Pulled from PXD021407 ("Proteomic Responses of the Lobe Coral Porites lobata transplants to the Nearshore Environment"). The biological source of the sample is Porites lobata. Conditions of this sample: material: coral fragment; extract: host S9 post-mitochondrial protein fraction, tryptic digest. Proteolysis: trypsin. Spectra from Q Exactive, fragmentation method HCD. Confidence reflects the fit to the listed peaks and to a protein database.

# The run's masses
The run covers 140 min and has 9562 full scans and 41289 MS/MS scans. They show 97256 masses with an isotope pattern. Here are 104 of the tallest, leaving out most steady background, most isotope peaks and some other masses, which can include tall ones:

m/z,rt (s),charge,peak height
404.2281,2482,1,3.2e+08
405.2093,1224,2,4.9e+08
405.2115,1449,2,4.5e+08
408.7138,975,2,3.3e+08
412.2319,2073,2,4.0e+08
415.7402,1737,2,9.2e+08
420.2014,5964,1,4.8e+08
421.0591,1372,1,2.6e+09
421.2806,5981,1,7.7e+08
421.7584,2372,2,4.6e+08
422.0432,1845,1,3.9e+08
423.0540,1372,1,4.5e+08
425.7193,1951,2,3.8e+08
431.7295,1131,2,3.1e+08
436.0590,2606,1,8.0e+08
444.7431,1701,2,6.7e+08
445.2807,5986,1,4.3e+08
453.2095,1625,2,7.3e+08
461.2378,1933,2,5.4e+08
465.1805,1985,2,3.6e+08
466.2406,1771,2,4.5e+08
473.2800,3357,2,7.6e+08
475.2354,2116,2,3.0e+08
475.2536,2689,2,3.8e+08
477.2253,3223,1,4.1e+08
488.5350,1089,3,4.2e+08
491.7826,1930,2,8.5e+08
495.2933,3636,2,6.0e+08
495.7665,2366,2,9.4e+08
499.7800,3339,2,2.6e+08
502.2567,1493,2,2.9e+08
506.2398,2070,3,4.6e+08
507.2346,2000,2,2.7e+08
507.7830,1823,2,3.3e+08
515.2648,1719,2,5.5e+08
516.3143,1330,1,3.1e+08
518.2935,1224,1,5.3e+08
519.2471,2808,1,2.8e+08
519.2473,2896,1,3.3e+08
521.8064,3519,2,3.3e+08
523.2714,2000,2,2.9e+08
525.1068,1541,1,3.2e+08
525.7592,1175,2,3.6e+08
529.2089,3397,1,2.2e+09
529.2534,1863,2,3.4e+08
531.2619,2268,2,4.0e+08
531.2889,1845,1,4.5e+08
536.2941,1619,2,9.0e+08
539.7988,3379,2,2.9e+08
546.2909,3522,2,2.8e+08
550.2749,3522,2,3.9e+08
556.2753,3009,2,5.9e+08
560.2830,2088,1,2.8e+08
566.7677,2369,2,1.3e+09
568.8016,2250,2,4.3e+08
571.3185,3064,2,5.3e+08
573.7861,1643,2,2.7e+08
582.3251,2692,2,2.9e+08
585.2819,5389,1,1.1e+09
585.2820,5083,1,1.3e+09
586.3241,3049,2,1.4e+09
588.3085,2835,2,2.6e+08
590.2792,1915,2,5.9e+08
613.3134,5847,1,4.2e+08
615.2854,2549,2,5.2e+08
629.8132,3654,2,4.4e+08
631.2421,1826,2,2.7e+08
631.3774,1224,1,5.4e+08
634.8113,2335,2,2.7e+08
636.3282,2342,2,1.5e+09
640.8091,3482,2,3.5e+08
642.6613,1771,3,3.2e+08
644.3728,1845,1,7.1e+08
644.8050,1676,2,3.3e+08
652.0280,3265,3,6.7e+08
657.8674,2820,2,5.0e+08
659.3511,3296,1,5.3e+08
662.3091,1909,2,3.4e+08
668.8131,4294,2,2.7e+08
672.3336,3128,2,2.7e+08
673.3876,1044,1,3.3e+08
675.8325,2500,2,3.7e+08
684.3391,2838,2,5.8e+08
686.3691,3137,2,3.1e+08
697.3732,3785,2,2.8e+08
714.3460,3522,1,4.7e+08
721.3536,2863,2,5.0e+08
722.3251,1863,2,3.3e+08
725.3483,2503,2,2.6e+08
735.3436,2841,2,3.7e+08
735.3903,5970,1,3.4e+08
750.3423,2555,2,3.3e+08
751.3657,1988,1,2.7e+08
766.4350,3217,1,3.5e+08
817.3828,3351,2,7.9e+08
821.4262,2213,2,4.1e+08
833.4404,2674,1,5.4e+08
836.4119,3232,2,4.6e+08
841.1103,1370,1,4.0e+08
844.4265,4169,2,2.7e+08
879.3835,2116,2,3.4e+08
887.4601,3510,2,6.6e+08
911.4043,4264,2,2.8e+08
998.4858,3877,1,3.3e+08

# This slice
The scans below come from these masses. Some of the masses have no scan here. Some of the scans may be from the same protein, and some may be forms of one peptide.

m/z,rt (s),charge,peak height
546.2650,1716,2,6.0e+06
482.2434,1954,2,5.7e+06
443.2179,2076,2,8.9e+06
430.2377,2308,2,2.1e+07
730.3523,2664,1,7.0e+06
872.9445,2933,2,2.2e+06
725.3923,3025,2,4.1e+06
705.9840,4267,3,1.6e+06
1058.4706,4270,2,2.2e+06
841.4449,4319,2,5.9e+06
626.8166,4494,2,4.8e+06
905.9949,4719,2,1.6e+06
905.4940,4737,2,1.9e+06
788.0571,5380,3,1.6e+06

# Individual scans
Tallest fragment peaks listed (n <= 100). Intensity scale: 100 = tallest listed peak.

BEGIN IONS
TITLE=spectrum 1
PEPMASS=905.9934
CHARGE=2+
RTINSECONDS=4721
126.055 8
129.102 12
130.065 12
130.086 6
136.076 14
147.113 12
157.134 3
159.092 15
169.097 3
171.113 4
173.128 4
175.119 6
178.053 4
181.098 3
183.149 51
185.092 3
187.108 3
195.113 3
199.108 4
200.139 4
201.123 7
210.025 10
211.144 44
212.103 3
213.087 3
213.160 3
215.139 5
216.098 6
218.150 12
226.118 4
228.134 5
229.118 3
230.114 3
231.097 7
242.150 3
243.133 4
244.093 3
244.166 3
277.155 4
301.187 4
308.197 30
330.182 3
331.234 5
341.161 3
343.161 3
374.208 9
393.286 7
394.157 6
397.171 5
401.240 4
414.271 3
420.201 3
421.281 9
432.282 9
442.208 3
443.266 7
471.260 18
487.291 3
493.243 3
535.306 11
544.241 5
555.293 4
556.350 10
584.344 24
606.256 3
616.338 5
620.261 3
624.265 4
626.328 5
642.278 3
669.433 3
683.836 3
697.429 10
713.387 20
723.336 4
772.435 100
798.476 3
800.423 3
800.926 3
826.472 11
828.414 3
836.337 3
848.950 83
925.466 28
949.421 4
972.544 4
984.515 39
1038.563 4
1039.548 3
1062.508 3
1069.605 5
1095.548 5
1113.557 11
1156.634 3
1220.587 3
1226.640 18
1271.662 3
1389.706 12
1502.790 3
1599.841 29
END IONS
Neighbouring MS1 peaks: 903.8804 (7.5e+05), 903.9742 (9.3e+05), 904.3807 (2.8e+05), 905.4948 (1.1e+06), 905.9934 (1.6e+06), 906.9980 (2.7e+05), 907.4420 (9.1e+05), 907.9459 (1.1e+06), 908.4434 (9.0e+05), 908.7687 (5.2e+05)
Putative IDs:
1) IPPLYLEPDPGWTLAK as its M+1 isotope: 99%
From: Uncharacterized protein (PLOB_00007279, A0ABN8QNB1)
Ion assignments: 147.113 = y1; 218.150 = y2; 331.234 = y3; 432.282 = y4; 772.435 = y7; 984.515 = y9; 1113.557 = y10; 1226.640 = y11; 1389.706 = y12; 1502.790 = y13; 1599.841 = y14; 800.423 = y14²⁺; 848.950 = y15²⁺; 211.144 = b2; 308.197 = b3; 421.281 = b4; 584.344 = b5; 697.429 = b6; 826.472 = b7; 129.102 = y1-H2O; 130.086 = y1-NH3; 200.139 = y2-H2O; 201.123 = y2-NH3; 414.271 = y4-H2O; 1095.548 = y10-H2O; 183.149 = a2; 393.286 = a4; 556.350 = a5; 669.433 = a6; 798.476 = a7; 185.092 = int PD-CO; 195.113 = int PP; 213.087 = int PD; 215.139 = int TL; 243.133 = int LE; 277.155 = int LY; 341.161 = int PGW; 374.208 = int PLY; 442.208 = int PGWT; 471.260 = int PPLY; 487.291 = int PLYL; 555.293 = int PGWTL; 616.338 = int PLYLE; 626.328 = int PGWTLA; 713.387 = int PPLYLE; 136.076 = imm(Y); 159.092 = imm(W); 800.926 = y14²⁺ 13C

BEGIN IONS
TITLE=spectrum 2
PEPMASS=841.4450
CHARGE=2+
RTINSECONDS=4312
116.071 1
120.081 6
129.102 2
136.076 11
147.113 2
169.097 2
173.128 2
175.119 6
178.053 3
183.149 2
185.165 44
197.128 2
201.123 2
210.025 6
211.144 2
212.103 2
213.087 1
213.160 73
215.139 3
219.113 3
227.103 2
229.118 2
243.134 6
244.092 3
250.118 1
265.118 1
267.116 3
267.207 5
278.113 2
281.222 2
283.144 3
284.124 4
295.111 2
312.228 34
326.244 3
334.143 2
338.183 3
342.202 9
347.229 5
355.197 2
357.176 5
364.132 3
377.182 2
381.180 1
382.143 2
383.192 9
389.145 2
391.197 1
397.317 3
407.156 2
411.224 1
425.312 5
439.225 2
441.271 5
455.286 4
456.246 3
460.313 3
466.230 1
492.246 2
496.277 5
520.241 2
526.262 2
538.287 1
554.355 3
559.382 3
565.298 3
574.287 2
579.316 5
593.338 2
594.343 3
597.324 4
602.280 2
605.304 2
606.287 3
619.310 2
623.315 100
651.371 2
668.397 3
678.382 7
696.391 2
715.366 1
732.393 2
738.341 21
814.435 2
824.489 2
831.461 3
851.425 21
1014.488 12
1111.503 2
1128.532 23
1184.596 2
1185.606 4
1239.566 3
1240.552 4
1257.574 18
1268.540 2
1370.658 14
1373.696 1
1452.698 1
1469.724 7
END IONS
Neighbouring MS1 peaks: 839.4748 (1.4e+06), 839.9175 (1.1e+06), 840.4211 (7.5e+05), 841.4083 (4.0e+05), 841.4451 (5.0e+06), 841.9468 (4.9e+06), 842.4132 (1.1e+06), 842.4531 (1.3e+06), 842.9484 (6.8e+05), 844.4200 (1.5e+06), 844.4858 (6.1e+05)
Putative IDs:
1) VIVLENYIDPSTYR: 99%
From: Uncharacterized protein (PLOB_00007279, A0ABN8QNB1)
Ion assignments: 175.119 = y1; 338.183 = y2; 526.262 = y4; 623.315 = y5; 738.341 = y6; 851.425 = y7; 1014.488 = y8; 1128.532 = y9; 1257.574 = y10; 1370.658 = y11; 1469.724 = y12; 213.160 = b2; 312.228 = b3; 425.312 = b4; 554.355 = b5; 668.397 = b6; 831.461 = b7; 605.304 = y5-H2O; 606.287 = y5-NH3; 1111.503 = y9-NH3; 1239.566 = y10-H2O; 1240.552 = y10-NH3; 1452.698 = y12-NH3; 651.371 = b6-NH3; 814.435 = b7-NH3; 185.165 = a2; 397.317 = a4; 201.123 = int ID-CO; 213.087 = int DP; 215.139 = int LE-CO; 229.118 = int ID; 243.134 = int LE; 244.092 = int EN; 250.118 = int NY-CO; 265.118 = int TY; 278.113 = int NY; 326.244 = int IVL; 342.202 = int VLE; 357.176 = int LEN; 389.145 = int ENY-H2O; 391.197 = int NYI; 407.156 = int ENY; 455.286 = int IVLE; 456.246 = int VLEN; 520.241 = int LENY; 136.076 = imm(Y)

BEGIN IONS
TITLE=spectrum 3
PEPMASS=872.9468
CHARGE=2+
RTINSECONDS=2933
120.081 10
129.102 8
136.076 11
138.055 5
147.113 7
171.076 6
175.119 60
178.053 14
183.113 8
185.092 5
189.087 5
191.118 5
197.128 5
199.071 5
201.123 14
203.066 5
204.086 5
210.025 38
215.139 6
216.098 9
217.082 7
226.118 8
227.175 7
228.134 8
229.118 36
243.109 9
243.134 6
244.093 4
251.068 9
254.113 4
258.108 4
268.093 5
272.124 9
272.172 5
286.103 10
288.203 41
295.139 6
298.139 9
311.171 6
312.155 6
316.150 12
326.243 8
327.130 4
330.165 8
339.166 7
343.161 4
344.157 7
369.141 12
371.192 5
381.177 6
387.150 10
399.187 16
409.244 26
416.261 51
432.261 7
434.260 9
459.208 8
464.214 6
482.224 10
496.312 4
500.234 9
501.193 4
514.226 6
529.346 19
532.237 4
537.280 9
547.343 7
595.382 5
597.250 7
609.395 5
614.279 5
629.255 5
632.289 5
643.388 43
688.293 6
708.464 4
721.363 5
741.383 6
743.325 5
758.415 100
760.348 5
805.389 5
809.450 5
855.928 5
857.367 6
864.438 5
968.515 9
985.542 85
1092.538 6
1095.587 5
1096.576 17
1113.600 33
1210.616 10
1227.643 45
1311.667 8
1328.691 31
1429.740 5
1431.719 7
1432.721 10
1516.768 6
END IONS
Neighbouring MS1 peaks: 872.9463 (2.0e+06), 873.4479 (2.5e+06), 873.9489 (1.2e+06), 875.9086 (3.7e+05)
Putative IDs:
1) IDSTTNQNIDNLQIR: 99%
From: Tetraspanin (PLOB_00038780, A0ABN8PB02)
Ion assignments: 175.119 = y1; 288.203 = y2; 416.261 = y3; 529.346 = y4; 643.388 = y5; 758.415 = y6; 985.542 = y8; 1113.600 = y9; 1227.643 = y10; 1328.691 = y11; 1429.740 = y12; 1516.768 = y13; 229.118 = b2; 316.150 = b3; 632.289 = b6; 760.348 = b7; 741.383 = y6-NH3; 968.515 = y8-NH3; 1095.587 = y9-H2O; 1096.576 = y9-NH3; 1210.616 = y10-NH3; 1311.667 = y11-NH3; 298.139 = b3-H2O; 399.187 = b4-H2O; 500.234 = b5-H2O; 614.279 = b6-H2O; 743.325 = b7-NH3; 857.367 = b8-NH3; 201.123 = a2; 864.438 = parent-NH3²⁺; 171.076 = int ST-H2O; 189.087 = int ST; 203.066 = int DS; 216.098 = int TN; 228.134 = int NI; 243.109 = int NQ; 343.161 = int NID; 344.157 = int TNQ

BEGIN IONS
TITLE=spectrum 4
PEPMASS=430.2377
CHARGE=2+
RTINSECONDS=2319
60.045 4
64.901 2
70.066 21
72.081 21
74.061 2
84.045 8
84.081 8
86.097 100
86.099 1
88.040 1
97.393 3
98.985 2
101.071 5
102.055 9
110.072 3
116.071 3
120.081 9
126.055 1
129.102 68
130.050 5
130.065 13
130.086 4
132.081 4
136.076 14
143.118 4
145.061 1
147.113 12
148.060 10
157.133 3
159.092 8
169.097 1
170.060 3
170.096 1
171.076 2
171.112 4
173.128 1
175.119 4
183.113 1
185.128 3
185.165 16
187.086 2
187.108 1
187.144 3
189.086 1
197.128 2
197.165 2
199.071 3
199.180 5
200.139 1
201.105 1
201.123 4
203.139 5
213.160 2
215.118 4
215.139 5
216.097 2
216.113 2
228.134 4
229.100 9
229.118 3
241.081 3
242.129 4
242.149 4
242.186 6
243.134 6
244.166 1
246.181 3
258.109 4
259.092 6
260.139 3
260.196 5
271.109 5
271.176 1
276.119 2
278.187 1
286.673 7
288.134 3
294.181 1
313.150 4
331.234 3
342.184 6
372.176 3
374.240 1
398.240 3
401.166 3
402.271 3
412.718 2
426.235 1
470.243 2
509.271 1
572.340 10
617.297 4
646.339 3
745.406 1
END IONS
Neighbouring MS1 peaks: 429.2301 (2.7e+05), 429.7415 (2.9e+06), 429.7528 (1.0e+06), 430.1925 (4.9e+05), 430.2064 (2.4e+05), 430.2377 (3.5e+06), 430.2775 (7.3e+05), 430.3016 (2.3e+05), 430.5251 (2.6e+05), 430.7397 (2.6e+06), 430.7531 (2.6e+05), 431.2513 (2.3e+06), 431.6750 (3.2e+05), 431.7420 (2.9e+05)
Putative IDs:
1) WTPTNIK: 85%
From: Uncharacterized protein (PLOB_00031593, A0ABN8NWS9)
Ion assignments: 147.113 = y1; 260.196 = y2; 374.240 = y3; 572.340 = y5; 286.673 = y5²⁺; 288.134 = b2; 129.102 = y1-H2O; 130.086 = y1-NH3; 242.186 = y2-H2O; 260.139 = a2; 313.150 = int PTN; 426.235 = int PTNI; 70.066 = imm(P); 74.061 = imm(T); 84.081 = imm(K-NH3); 86.097 = imm(L/I); 159.092 = imm(W)

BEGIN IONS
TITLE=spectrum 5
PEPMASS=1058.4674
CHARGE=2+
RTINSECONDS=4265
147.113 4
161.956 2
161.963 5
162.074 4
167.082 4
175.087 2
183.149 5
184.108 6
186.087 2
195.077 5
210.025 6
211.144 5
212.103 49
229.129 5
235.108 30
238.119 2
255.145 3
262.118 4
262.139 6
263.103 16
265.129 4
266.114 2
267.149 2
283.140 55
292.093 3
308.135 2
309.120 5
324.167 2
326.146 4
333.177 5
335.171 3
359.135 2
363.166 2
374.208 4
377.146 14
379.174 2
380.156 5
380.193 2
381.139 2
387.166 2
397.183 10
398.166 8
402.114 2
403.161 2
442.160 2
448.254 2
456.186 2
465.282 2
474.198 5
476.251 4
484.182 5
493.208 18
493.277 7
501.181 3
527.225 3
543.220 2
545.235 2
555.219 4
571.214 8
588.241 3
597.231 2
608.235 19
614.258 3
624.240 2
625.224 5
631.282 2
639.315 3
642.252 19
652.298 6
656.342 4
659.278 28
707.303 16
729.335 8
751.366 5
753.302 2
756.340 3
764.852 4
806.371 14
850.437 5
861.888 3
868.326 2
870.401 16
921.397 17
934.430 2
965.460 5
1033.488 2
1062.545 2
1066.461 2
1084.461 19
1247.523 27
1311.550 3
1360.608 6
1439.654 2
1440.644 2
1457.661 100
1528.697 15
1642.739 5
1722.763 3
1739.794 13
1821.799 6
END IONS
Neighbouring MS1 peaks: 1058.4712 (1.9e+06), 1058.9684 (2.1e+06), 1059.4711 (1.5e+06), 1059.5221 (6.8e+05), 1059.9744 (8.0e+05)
Putative IDs:
1) DFNPNAPIYYDVVDC(+57.02)ADK: 99%
From: Uncharacterized protein (PLOB_00031593, A0ABN8NWS9)
Ion assignments: 147.113 = y1; 262.139 = y2; 333.177 = y3; 493.208 = y4; 608.235 = y5; 707.303 = y6; 806.371 = y7; 921.397 = y8; 1084.461 = y9; 1247.523 = y10; 1360.608 = y11; 1457.661 = y12; 729.335 = y12²⁺; 1528.697 = y13; 764.852 = y13²⁺; 1642.739 = y14; 1739.794 = y15; 870.401 = y15²⁺; 263.103 = b2; 377.146 = b3; 474.198 = b4; 588.241 = b5; 659.278 = b6; 1439.654 = y12-H2O; 1440.644 = y12-NH3; 1722.763 = y15-NH3; 861.888 = y15-NH3²⁺; 359.135 = b3-H2O; 456.186 = b4-H2O; 571.214 = b5-NH3; 642.252 = b6-NH3; 235.108 = a2; 631.282 = a6; 183.149 = int PI-CO; 184.108 = int NP-CO; 186.087 = int NA; 211.144 = int PI; 212.103 = int NP; 262.118 = int FN; 283.140 = int PNA; 326.146 = int NPN; 374.208 = int PIY; 380.193 = int PNAP; 397.183 = int NPNA; 442.160 = int YYD; 493.277 = int PNAPI; 652.298 = int PIYYD; 656.342 = int PNAPIY; 751.366 = int PIYYDV

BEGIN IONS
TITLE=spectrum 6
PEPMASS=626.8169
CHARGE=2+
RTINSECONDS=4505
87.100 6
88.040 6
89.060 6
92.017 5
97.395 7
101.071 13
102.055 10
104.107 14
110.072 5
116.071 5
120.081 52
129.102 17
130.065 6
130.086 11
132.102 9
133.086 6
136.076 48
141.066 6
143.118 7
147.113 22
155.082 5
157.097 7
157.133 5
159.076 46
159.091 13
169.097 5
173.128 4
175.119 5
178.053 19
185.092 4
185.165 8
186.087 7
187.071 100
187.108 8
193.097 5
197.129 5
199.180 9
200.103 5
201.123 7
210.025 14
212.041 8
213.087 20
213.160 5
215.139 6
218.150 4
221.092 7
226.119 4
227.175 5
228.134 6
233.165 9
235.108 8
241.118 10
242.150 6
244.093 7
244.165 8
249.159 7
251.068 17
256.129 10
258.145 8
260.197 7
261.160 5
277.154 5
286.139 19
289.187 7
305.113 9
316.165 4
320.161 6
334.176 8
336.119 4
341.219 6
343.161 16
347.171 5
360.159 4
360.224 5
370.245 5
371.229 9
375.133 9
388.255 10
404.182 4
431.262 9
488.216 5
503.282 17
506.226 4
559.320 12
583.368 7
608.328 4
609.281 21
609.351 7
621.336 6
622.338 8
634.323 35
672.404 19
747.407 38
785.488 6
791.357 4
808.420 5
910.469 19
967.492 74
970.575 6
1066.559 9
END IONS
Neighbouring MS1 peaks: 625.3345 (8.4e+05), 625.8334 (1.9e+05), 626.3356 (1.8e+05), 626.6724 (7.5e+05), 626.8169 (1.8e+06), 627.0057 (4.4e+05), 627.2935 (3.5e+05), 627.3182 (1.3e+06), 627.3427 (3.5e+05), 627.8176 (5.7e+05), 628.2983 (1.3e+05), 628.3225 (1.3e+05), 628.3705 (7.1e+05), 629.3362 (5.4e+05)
Putative IDs:
1) DAVGYLMDQLK: 99%
From: Uncharacterized protein (PLOB_00007279, A0ABN8QNB1)
Ion assignments: 147.113 = y1; 260.197 = y2; 388.255 = y3; 503.282 = y4; 634.323 = y5; 747.407 = y6; 910.469 = y7; 967.492 = y8; 1066.559 = y9; 187.071 = b2; 286.139 = b3; 343.161 = b4; 506.226 = b5; 129.102 = y1-H2O; 130.086 = y1-NH3; 370.245 = y3-H2O; 371.229 = y3-NH3; 488.216 = b5-H2O; 88.040 = a1; 159.076 = a2; 258.145 = a3; 157.097 = int VG; 193.097 = int GY-CO; 221.092 = int GY; 228.134 = int AVG; 242.150 = int QL; 244.093 = int DQ; 249.159 = int YL-CO; 277.154 = int YL; 320.161 = int VGY; 334.176 = int GYL; 360.159 = int LMD; 375.133 = int MDQ; 101.071 = imm(Q); 136.076 = imm(Y)

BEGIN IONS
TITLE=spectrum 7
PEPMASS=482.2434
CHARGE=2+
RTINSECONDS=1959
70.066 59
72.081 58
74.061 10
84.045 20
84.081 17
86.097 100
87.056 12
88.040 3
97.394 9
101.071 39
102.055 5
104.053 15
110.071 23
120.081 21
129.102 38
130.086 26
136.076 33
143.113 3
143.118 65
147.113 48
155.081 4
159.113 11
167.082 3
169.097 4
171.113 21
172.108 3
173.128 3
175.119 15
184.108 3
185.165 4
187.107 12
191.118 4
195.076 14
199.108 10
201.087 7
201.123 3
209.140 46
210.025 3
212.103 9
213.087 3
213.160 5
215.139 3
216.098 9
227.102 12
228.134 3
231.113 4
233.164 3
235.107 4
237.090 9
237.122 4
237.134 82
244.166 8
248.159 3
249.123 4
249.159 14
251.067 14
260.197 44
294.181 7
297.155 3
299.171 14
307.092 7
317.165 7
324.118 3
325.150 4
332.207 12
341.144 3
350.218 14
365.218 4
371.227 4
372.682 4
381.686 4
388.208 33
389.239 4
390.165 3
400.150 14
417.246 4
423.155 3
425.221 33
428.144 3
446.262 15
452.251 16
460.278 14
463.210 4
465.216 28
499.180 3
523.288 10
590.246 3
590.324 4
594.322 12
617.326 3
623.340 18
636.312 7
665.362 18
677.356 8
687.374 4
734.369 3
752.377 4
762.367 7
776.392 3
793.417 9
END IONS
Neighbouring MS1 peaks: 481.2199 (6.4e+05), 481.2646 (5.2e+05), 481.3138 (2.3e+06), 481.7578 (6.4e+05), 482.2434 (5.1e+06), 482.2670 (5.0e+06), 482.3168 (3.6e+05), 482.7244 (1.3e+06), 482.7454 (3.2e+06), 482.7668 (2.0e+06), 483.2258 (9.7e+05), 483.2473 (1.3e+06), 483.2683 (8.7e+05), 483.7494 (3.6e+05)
Putative IDs:
1) NPEYAEIK: 99%
From: Uncharacterized protein (PLOB_00026640, A0ABN8NUJ6)
Ion assignments: 147.113 = y1; 260.197 = y2; 389.239 = y3; 460.278 = y4; 623.340 = y5; 752.377 = y6; 425.221 = y7²⁺; 212.103 = b2; 341.144 = b3; 129.102 = y1-H2O; 130.086 = y1-NH3; 371.227 = y3-H2O; 734.369 = y6-H2O; 195.076 = b2-NH3; 324.118 = b3-NH3; 87.056 = a1; 184.108 = a2; 390.165 = int PEY; 590.246 = int PEYAE; 70.066 = imm(P); 84.045 = imm(E-H2O); 84.081 = imm(K-NH3); 86.097 = imm(L/I); 102.055 = imm(E); 136.076 = imm(Y)
Likely interfering peptide: AVQAAASAFK, charge 2, m/z 482.27; its peaks: 171.113 = b2; 294.181 = y2; 299.171 = b3; 365.218 = y3; 452.251 = y4; 523.288 = y5; 594.322 = y6; 665.362 = y7; 793.417 = y8

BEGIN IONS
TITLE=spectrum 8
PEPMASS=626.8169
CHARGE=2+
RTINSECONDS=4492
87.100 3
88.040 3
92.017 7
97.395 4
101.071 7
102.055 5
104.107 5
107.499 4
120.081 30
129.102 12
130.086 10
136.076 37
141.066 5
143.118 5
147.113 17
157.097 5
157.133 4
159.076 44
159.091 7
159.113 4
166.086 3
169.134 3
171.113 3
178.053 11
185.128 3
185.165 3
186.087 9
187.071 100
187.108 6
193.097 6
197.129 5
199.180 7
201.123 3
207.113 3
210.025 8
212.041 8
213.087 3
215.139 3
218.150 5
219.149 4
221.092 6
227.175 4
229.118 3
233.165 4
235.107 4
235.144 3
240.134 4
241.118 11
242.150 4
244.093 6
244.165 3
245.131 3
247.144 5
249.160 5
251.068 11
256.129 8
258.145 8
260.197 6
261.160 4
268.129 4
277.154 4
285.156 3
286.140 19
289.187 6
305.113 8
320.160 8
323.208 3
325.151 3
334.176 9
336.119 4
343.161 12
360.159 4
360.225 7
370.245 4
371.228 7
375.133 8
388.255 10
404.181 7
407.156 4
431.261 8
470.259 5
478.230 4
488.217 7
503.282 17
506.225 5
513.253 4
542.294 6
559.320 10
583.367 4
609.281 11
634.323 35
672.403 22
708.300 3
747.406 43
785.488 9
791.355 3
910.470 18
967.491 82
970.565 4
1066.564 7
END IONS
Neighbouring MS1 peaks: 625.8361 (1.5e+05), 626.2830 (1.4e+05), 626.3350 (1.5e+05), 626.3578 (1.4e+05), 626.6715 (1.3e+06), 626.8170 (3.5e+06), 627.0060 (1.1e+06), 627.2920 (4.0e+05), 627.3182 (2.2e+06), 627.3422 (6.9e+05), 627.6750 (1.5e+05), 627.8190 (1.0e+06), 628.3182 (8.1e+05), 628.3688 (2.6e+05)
Same precursor as scan 6 and at about the same time. Shared peaks include scan 6's y2, y3, y4, y5, y6, y7, y8 and y9.
Putative IDs:
1) DAVGYLMDQLK: 99%
From: Uncharacterized protein (PLOB_00007279, A0ABN8QNB1)
Ion assignments: 147.113 = y1; 260.197 = y2; 388.255 = y3; 503.282 = y4; 634.323 = y5; 747.406 = y6; 910.470 = y7; 967.491 = y8; 1066.564 = y9; 187.071 = b2; 286.140 = b3; 343.161 = b4; 506.225 = b5; 129.102 = y1-H2O; 130.086 = y1-NH3; 370.245 = y3-H2O; 371.228 = y3-NH3; 268.129 = b3-H2O; 325.151 = b4-H2O; 488.217 = b5-H2O; 88.040 = a1; 159.076 = a2; 258.145 = a3; 478.230 = a5; 143.118 = int AV-CO; 157.097 = int VG; 171.113 = int AV; 193.097 = int GY-CO; 221.092 = int GY; 242.150 = int QL; 244.093 = int DQ; 245.131 = int LM; 249.160 = int YL-CO; 277.154 = int YL; 320.160 = int VGY; 334.176 = int GYL; 360.159 = int LMD; 375.133 = int MDQ; 101.071 = imm(Q); 136.076 = imm(Y)

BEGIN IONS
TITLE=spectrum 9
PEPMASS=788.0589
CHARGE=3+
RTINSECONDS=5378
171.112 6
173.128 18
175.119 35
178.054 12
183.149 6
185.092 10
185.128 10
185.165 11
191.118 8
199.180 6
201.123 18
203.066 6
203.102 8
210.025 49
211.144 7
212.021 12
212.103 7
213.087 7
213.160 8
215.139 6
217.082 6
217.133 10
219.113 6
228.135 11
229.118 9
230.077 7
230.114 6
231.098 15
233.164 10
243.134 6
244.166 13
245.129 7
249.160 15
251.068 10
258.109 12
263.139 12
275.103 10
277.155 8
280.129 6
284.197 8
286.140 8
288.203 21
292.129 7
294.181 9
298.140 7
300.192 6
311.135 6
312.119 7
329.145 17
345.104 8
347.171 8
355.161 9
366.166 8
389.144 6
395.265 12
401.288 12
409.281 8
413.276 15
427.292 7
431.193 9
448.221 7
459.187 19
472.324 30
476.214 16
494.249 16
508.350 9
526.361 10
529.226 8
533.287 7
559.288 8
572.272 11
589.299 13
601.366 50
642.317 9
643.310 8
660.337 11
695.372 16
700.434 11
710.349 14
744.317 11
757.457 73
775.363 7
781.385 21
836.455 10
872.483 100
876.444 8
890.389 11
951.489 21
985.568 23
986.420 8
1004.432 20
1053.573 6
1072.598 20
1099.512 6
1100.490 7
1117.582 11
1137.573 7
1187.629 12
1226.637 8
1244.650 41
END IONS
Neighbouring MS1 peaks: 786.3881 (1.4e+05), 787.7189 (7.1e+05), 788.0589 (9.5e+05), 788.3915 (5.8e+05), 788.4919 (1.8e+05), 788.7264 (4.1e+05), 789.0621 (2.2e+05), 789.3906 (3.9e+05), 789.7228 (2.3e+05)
Putative IDs: unidentified
Some peaks fit a peptide that may have been co-isolated: QEAFLADDNLGDSLDGVEALIR, charge 3, m/z 787.72; its peaks: 175.119 = y1; 258.109 = b2; 288.203 = y2; 329.145 = b3; 401.288 = y3; 472.324 = y4; 476.214 = b4; 589.299 = b5; 601.366 = y5; 660.337 = b6; 700.434 = y6; 757.457 = y7; 775.363 = b7; 872.483 = y8; 890.389 = b8; 985.568 = y9; 1004.432 = b9; 1072.598 = y10; 1187.629 = y11; 1244.650 = y12

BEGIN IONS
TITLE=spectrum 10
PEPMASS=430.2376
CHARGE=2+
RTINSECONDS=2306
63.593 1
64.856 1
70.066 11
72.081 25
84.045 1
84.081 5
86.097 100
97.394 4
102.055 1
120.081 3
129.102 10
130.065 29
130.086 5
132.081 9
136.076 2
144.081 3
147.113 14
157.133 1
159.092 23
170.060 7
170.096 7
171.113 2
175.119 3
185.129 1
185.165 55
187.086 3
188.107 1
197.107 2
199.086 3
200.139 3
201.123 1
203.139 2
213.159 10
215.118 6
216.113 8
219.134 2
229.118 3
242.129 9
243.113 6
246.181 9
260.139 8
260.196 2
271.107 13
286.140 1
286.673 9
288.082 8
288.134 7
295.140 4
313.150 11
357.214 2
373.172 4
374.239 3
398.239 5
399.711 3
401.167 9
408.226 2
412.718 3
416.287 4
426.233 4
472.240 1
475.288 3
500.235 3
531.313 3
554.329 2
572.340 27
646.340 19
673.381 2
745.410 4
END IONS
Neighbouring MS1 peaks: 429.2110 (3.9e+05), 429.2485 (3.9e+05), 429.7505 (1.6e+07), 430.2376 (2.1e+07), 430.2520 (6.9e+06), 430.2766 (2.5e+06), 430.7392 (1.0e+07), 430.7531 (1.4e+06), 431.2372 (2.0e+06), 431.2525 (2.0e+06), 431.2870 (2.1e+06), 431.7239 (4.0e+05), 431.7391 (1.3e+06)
Same precursor as scan 4 and at about the same time. Recurring here: that scan's b2, y1, y2, y3, y5 and y5²⁺.
Putative IDs:
1) WTPTNIK: 99%
From: Uncharacterized protein (PLOB_00031593, A0ABN8NWS9)
Ion assignments: 147.113 = y1; 260.196 = y2; 374.239 = y3; 475.288 = y4; 572.340 = y5; 286.673 = y5²⁺; 673.381 = y6; 288.134 = b2; 129.102 = y1-H2O; 130.086 = y1-NH3; 357.214 = y3-NH3; 554.329 = y5-H2O; 260.139 = a2; 295.140 = int PTN-H2O; 313.150 = int PTN; 426.233 = int PTNI; 70.066 = imm(P); 84.081 = imm(K-NH3); 86.097 = imm(L/I); 159.092 = imm(W)

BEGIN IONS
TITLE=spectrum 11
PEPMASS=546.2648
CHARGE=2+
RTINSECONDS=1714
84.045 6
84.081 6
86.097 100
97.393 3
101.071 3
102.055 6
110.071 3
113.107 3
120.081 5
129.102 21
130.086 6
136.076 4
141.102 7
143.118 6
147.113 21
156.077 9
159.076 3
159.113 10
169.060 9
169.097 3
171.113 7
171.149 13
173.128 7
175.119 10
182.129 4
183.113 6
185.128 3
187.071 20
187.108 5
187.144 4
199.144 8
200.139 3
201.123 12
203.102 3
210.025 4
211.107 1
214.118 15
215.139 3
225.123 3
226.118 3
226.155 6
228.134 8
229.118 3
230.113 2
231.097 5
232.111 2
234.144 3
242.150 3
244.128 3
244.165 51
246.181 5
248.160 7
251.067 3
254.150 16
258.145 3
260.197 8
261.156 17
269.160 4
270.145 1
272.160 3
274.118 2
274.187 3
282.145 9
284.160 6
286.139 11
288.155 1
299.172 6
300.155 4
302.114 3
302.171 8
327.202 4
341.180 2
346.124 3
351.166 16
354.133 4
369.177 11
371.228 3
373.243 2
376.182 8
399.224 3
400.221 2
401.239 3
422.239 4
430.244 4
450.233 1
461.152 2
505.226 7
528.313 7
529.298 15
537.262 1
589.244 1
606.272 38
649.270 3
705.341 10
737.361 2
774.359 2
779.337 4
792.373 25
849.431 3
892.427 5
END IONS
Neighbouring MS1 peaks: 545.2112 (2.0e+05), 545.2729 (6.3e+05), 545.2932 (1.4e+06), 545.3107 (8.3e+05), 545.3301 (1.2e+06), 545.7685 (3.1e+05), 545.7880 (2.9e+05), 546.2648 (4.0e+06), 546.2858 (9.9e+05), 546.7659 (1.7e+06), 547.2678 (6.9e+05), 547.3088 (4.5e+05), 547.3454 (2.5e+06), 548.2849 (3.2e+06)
Putative IDs:
1) EGISVTEDNK: 99%
From: Choline transporter-like protein (PLOB_00022924, A0ABN8NLV8)
Ion assignments: 147.113 = y1; 261.156 = y2; 376.182 = y3; 505.226 = y4; 606.272 = y5; 705.341 = y6; 792.373 = y7; 187.071 = b2; 300.155 = b3; 129.102 = y1-H2O; 130.086 = y1-NH3; 244.128 = y2-NH3; 589.244 = y5-NH3; 774.359 = y7-H2O; 169.060 = b2-H2O; 282.145 = b3-H2O; 369.177 = b4-H2O; 102.055 = a1; 159.076 = a2; 272.160 = a3; 537.262 = parent-H2O²⁺; 258.145 = int GIS; 270.145 = int SVT-H2O; 288.155 = int SVT; 346.124 = int TED; 401.239 = int ISVT; 84.045 = imm(E-H2O); 84.081 = imm(K-NH3); 86.097 = imm(L/I)

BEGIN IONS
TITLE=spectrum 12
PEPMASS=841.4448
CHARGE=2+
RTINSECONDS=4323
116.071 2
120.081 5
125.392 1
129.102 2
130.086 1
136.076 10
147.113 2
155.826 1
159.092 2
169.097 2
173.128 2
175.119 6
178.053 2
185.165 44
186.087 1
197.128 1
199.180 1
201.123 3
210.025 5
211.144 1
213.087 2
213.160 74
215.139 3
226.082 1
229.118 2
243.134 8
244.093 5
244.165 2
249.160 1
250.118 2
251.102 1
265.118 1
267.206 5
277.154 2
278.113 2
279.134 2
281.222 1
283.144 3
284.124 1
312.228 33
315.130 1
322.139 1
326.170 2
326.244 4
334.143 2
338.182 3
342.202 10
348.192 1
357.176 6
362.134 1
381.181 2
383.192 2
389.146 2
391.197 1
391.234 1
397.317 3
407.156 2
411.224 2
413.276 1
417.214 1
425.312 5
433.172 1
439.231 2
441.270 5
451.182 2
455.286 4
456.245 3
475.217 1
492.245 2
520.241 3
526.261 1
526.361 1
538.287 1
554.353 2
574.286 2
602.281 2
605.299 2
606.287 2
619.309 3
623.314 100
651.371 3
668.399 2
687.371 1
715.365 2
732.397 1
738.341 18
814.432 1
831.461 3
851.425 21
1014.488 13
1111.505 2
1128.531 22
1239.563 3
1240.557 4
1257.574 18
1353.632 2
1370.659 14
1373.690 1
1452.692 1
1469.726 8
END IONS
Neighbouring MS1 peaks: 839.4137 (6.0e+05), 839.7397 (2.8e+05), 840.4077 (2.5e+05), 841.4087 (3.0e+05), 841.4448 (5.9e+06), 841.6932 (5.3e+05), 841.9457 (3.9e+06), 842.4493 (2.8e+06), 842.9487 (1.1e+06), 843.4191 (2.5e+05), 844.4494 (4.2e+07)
The same precursor as scan 2 and at about the same time. Recurring here: that scan's y5, y6, y7, y8, y9, y10, y11 and y12.
Putative IDs:
1) VIVLENYIDPSTYR: 99%
From: Uncharacterized protein (PLOB_00007279, A0ABN8QNB1)
Ion assignments: 175.119 = y1; 338.182 = y2; 439.231 = y3; 526.261 = y4; 623.314 = y5; 738.341 = y6; 851.425 = y7; 1014.488 = y8; 1128.531 = y9; 1257.574 = y10; 1370.659 = y11; 1469.726 = y12; 213.160 = b2; 312.228 = b3; 425.312 = b4; 554.353 = b5; 668.399 = b6; 831.461 = b7; 605.299 = y5-H2O; 606.287 = y5-NH3; 417.214 = y7-H2O²⁺; 1111.505 = y9-NH3; 1239.563 = y10-H2O; 1240.557 = y10-NH3; 1353.632 = y11-NH3; 1452.692 = y12-NH3; 651.371 = b6-NH3; 814.432 = b7-NH3; 185.165 = a2; 397.317 = a4; 526.361 = a5; 201.123 = int ID-CO; 213.087 = int DP; 215.139 = int LE-CO; 226.082 = int EN-H2O; 229.118 = int ID; 243.134 = int LE; 244.093 = int EN; 249.160 = int YI-CO; 250.118 = int NY-CO; 265.118 = int TY; 277.154 = int YI; 278.113 = int NY; 326.170 = int IDP; 326.244 = int IVL; 342.202 = int VLE; 357.176 = int LEN; 389.146 = int ENY-H2O; 391.197 = int NYI; 407.156 = int ENY; 455.286 = int IVLE; 456.245 = int VLEN; 520.241 = int LENY; 136.076 = imm(Y)

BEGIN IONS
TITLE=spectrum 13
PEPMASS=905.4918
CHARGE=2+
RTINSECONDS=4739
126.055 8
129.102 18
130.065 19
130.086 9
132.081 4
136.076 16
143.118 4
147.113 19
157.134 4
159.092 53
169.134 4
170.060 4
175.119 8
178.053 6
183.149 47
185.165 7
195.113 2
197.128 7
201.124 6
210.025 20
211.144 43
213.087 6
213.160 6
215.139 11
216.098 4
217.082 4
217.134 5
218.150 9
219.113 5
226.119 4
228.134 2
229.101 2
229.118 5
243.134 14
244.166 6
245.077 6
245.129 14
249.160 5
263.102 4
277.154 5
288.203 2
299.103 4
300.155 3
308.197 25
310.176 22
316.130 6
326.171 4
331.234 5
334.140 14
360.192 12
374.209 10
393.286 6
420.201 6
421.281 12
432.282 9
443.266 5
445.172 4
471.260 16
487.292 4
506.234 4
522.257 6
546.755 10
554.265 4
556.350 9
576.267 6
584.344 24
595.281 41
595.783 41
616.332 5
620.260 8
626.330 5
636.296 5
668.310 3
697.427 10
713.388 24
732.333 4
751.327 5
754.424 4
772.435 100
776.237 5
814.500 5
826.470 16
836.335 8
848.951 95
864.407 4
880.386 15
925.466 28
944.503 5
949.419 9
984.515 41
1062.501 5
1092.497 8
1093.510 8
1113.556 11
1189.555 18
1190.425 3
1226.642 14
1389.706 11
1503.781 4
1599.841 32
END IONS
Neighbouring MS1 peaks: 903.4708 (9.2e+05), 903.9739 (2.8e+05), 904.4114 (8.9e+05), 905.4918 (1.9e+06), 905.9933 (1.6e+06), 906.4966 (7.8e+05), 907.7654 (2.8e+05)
Putative IDs:
1) IPPLYLEPDPGWTLAK: 99%
From: Uncharacterized protein (PLOB_00007279, A0ABN8QNB1)
Ion assignments: 147.113 = y1; 218.150 = y2; 331.234 = y3; 432.282 = y4; 772.435 = y7; 984.515 = y9; 1113.556 = y10; 1226.642 = y11; 1389.706 = y12; 1599.841 = y14; 848.951 = y15²⁺; 211.144 = b2; 308.197 = b3; 421.281 = b4; 584.344 = b5; 697.427 = b6; 826.470 = b7; 129.102 = y1-H2O; 130.086 = y1-NH3; 201.124 = y2-NH3; 754.424 = y7-H2O; 183.149 = a2; 393.286 = a4; 556.350 = a5; 195.113 = int PP; 197.128 = int TL-H2O; 213.087 = int PD; 215.139 = int TL; 243.134 = int LE; 249.160 = int LY-CO; 277.154 = int LY; 374.209 = int PLY; 471.260 = int PPLY; 487.292 = int PLYL; 616.332 = int PLYLE; 626.330 = int PGWTLA; 713.388 = int PPLYLE; 136.076 = imm(Y); 159.092 = imm(W)

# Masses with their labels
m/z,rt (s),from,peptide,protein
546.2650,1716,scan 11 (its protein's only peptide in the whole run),EGISVTEDNK,Choline transporter-like protein (A0ABN8NLV8) (rests on one peptide)
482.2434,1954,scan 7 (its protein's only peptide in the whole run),NPEYAEIK,Uncharacterized protein (A0ABN8NUJ6) (rests on one peptide)
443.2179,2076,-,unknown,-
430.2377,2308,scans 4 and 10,WTPTNIK,Uncharacterized protein (A0ABN8NWS9)
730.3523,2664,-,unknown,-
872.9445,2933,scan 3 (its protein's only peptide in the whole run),IDSTTNQNIDNLQIR,Tetraspanin (A0ABN8PB02) (rests on one peptide)
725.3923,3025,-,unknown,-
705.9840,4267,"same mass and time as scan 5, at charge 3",DFNPNAPIYYDVVDC(+57.02)ADK,Uncharacterized protein (A0ABN8NWS9)
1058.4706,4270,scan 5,DFNPNAPIYYDVVDC(+57.02)ADK,Uncharacterized protein (A0ABN8NWS9)
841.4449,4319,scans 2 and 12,VIVLENYIDPSTYR,Uncharacterized protein (A0ABN8QNB1)
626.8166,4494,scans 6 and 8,DAVGYLMDQLK,Uncharacterized protein (A0ABN8QNB1)
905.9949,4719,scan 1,IPPLYLEPDPGWTLAK as its M+1 isotope,Uncharacterized protein (A0ABN8QNB1)
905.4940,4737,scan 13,IPPLYLEPDPGWTLAK,Uncharacterized protein (A0ABN8QNB1)
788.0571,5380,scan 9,unknown,-

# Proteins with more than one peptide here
- Scans 1, 2, 6, 8, 12 and 13: 3 peptides of Uncharacterized protein (PLOB_00007279, A0ABN8QNB1). These scans cover residues 221-231, 257-270 and 323-338 of its 1012 residues.
- Scans 4, 5 and 10: 2 peptides of Uncharacterized protein (PLOB_00031593, A0ABN8NWS9). These scans cover residues 60-77 and 189-195 of its 249 residues.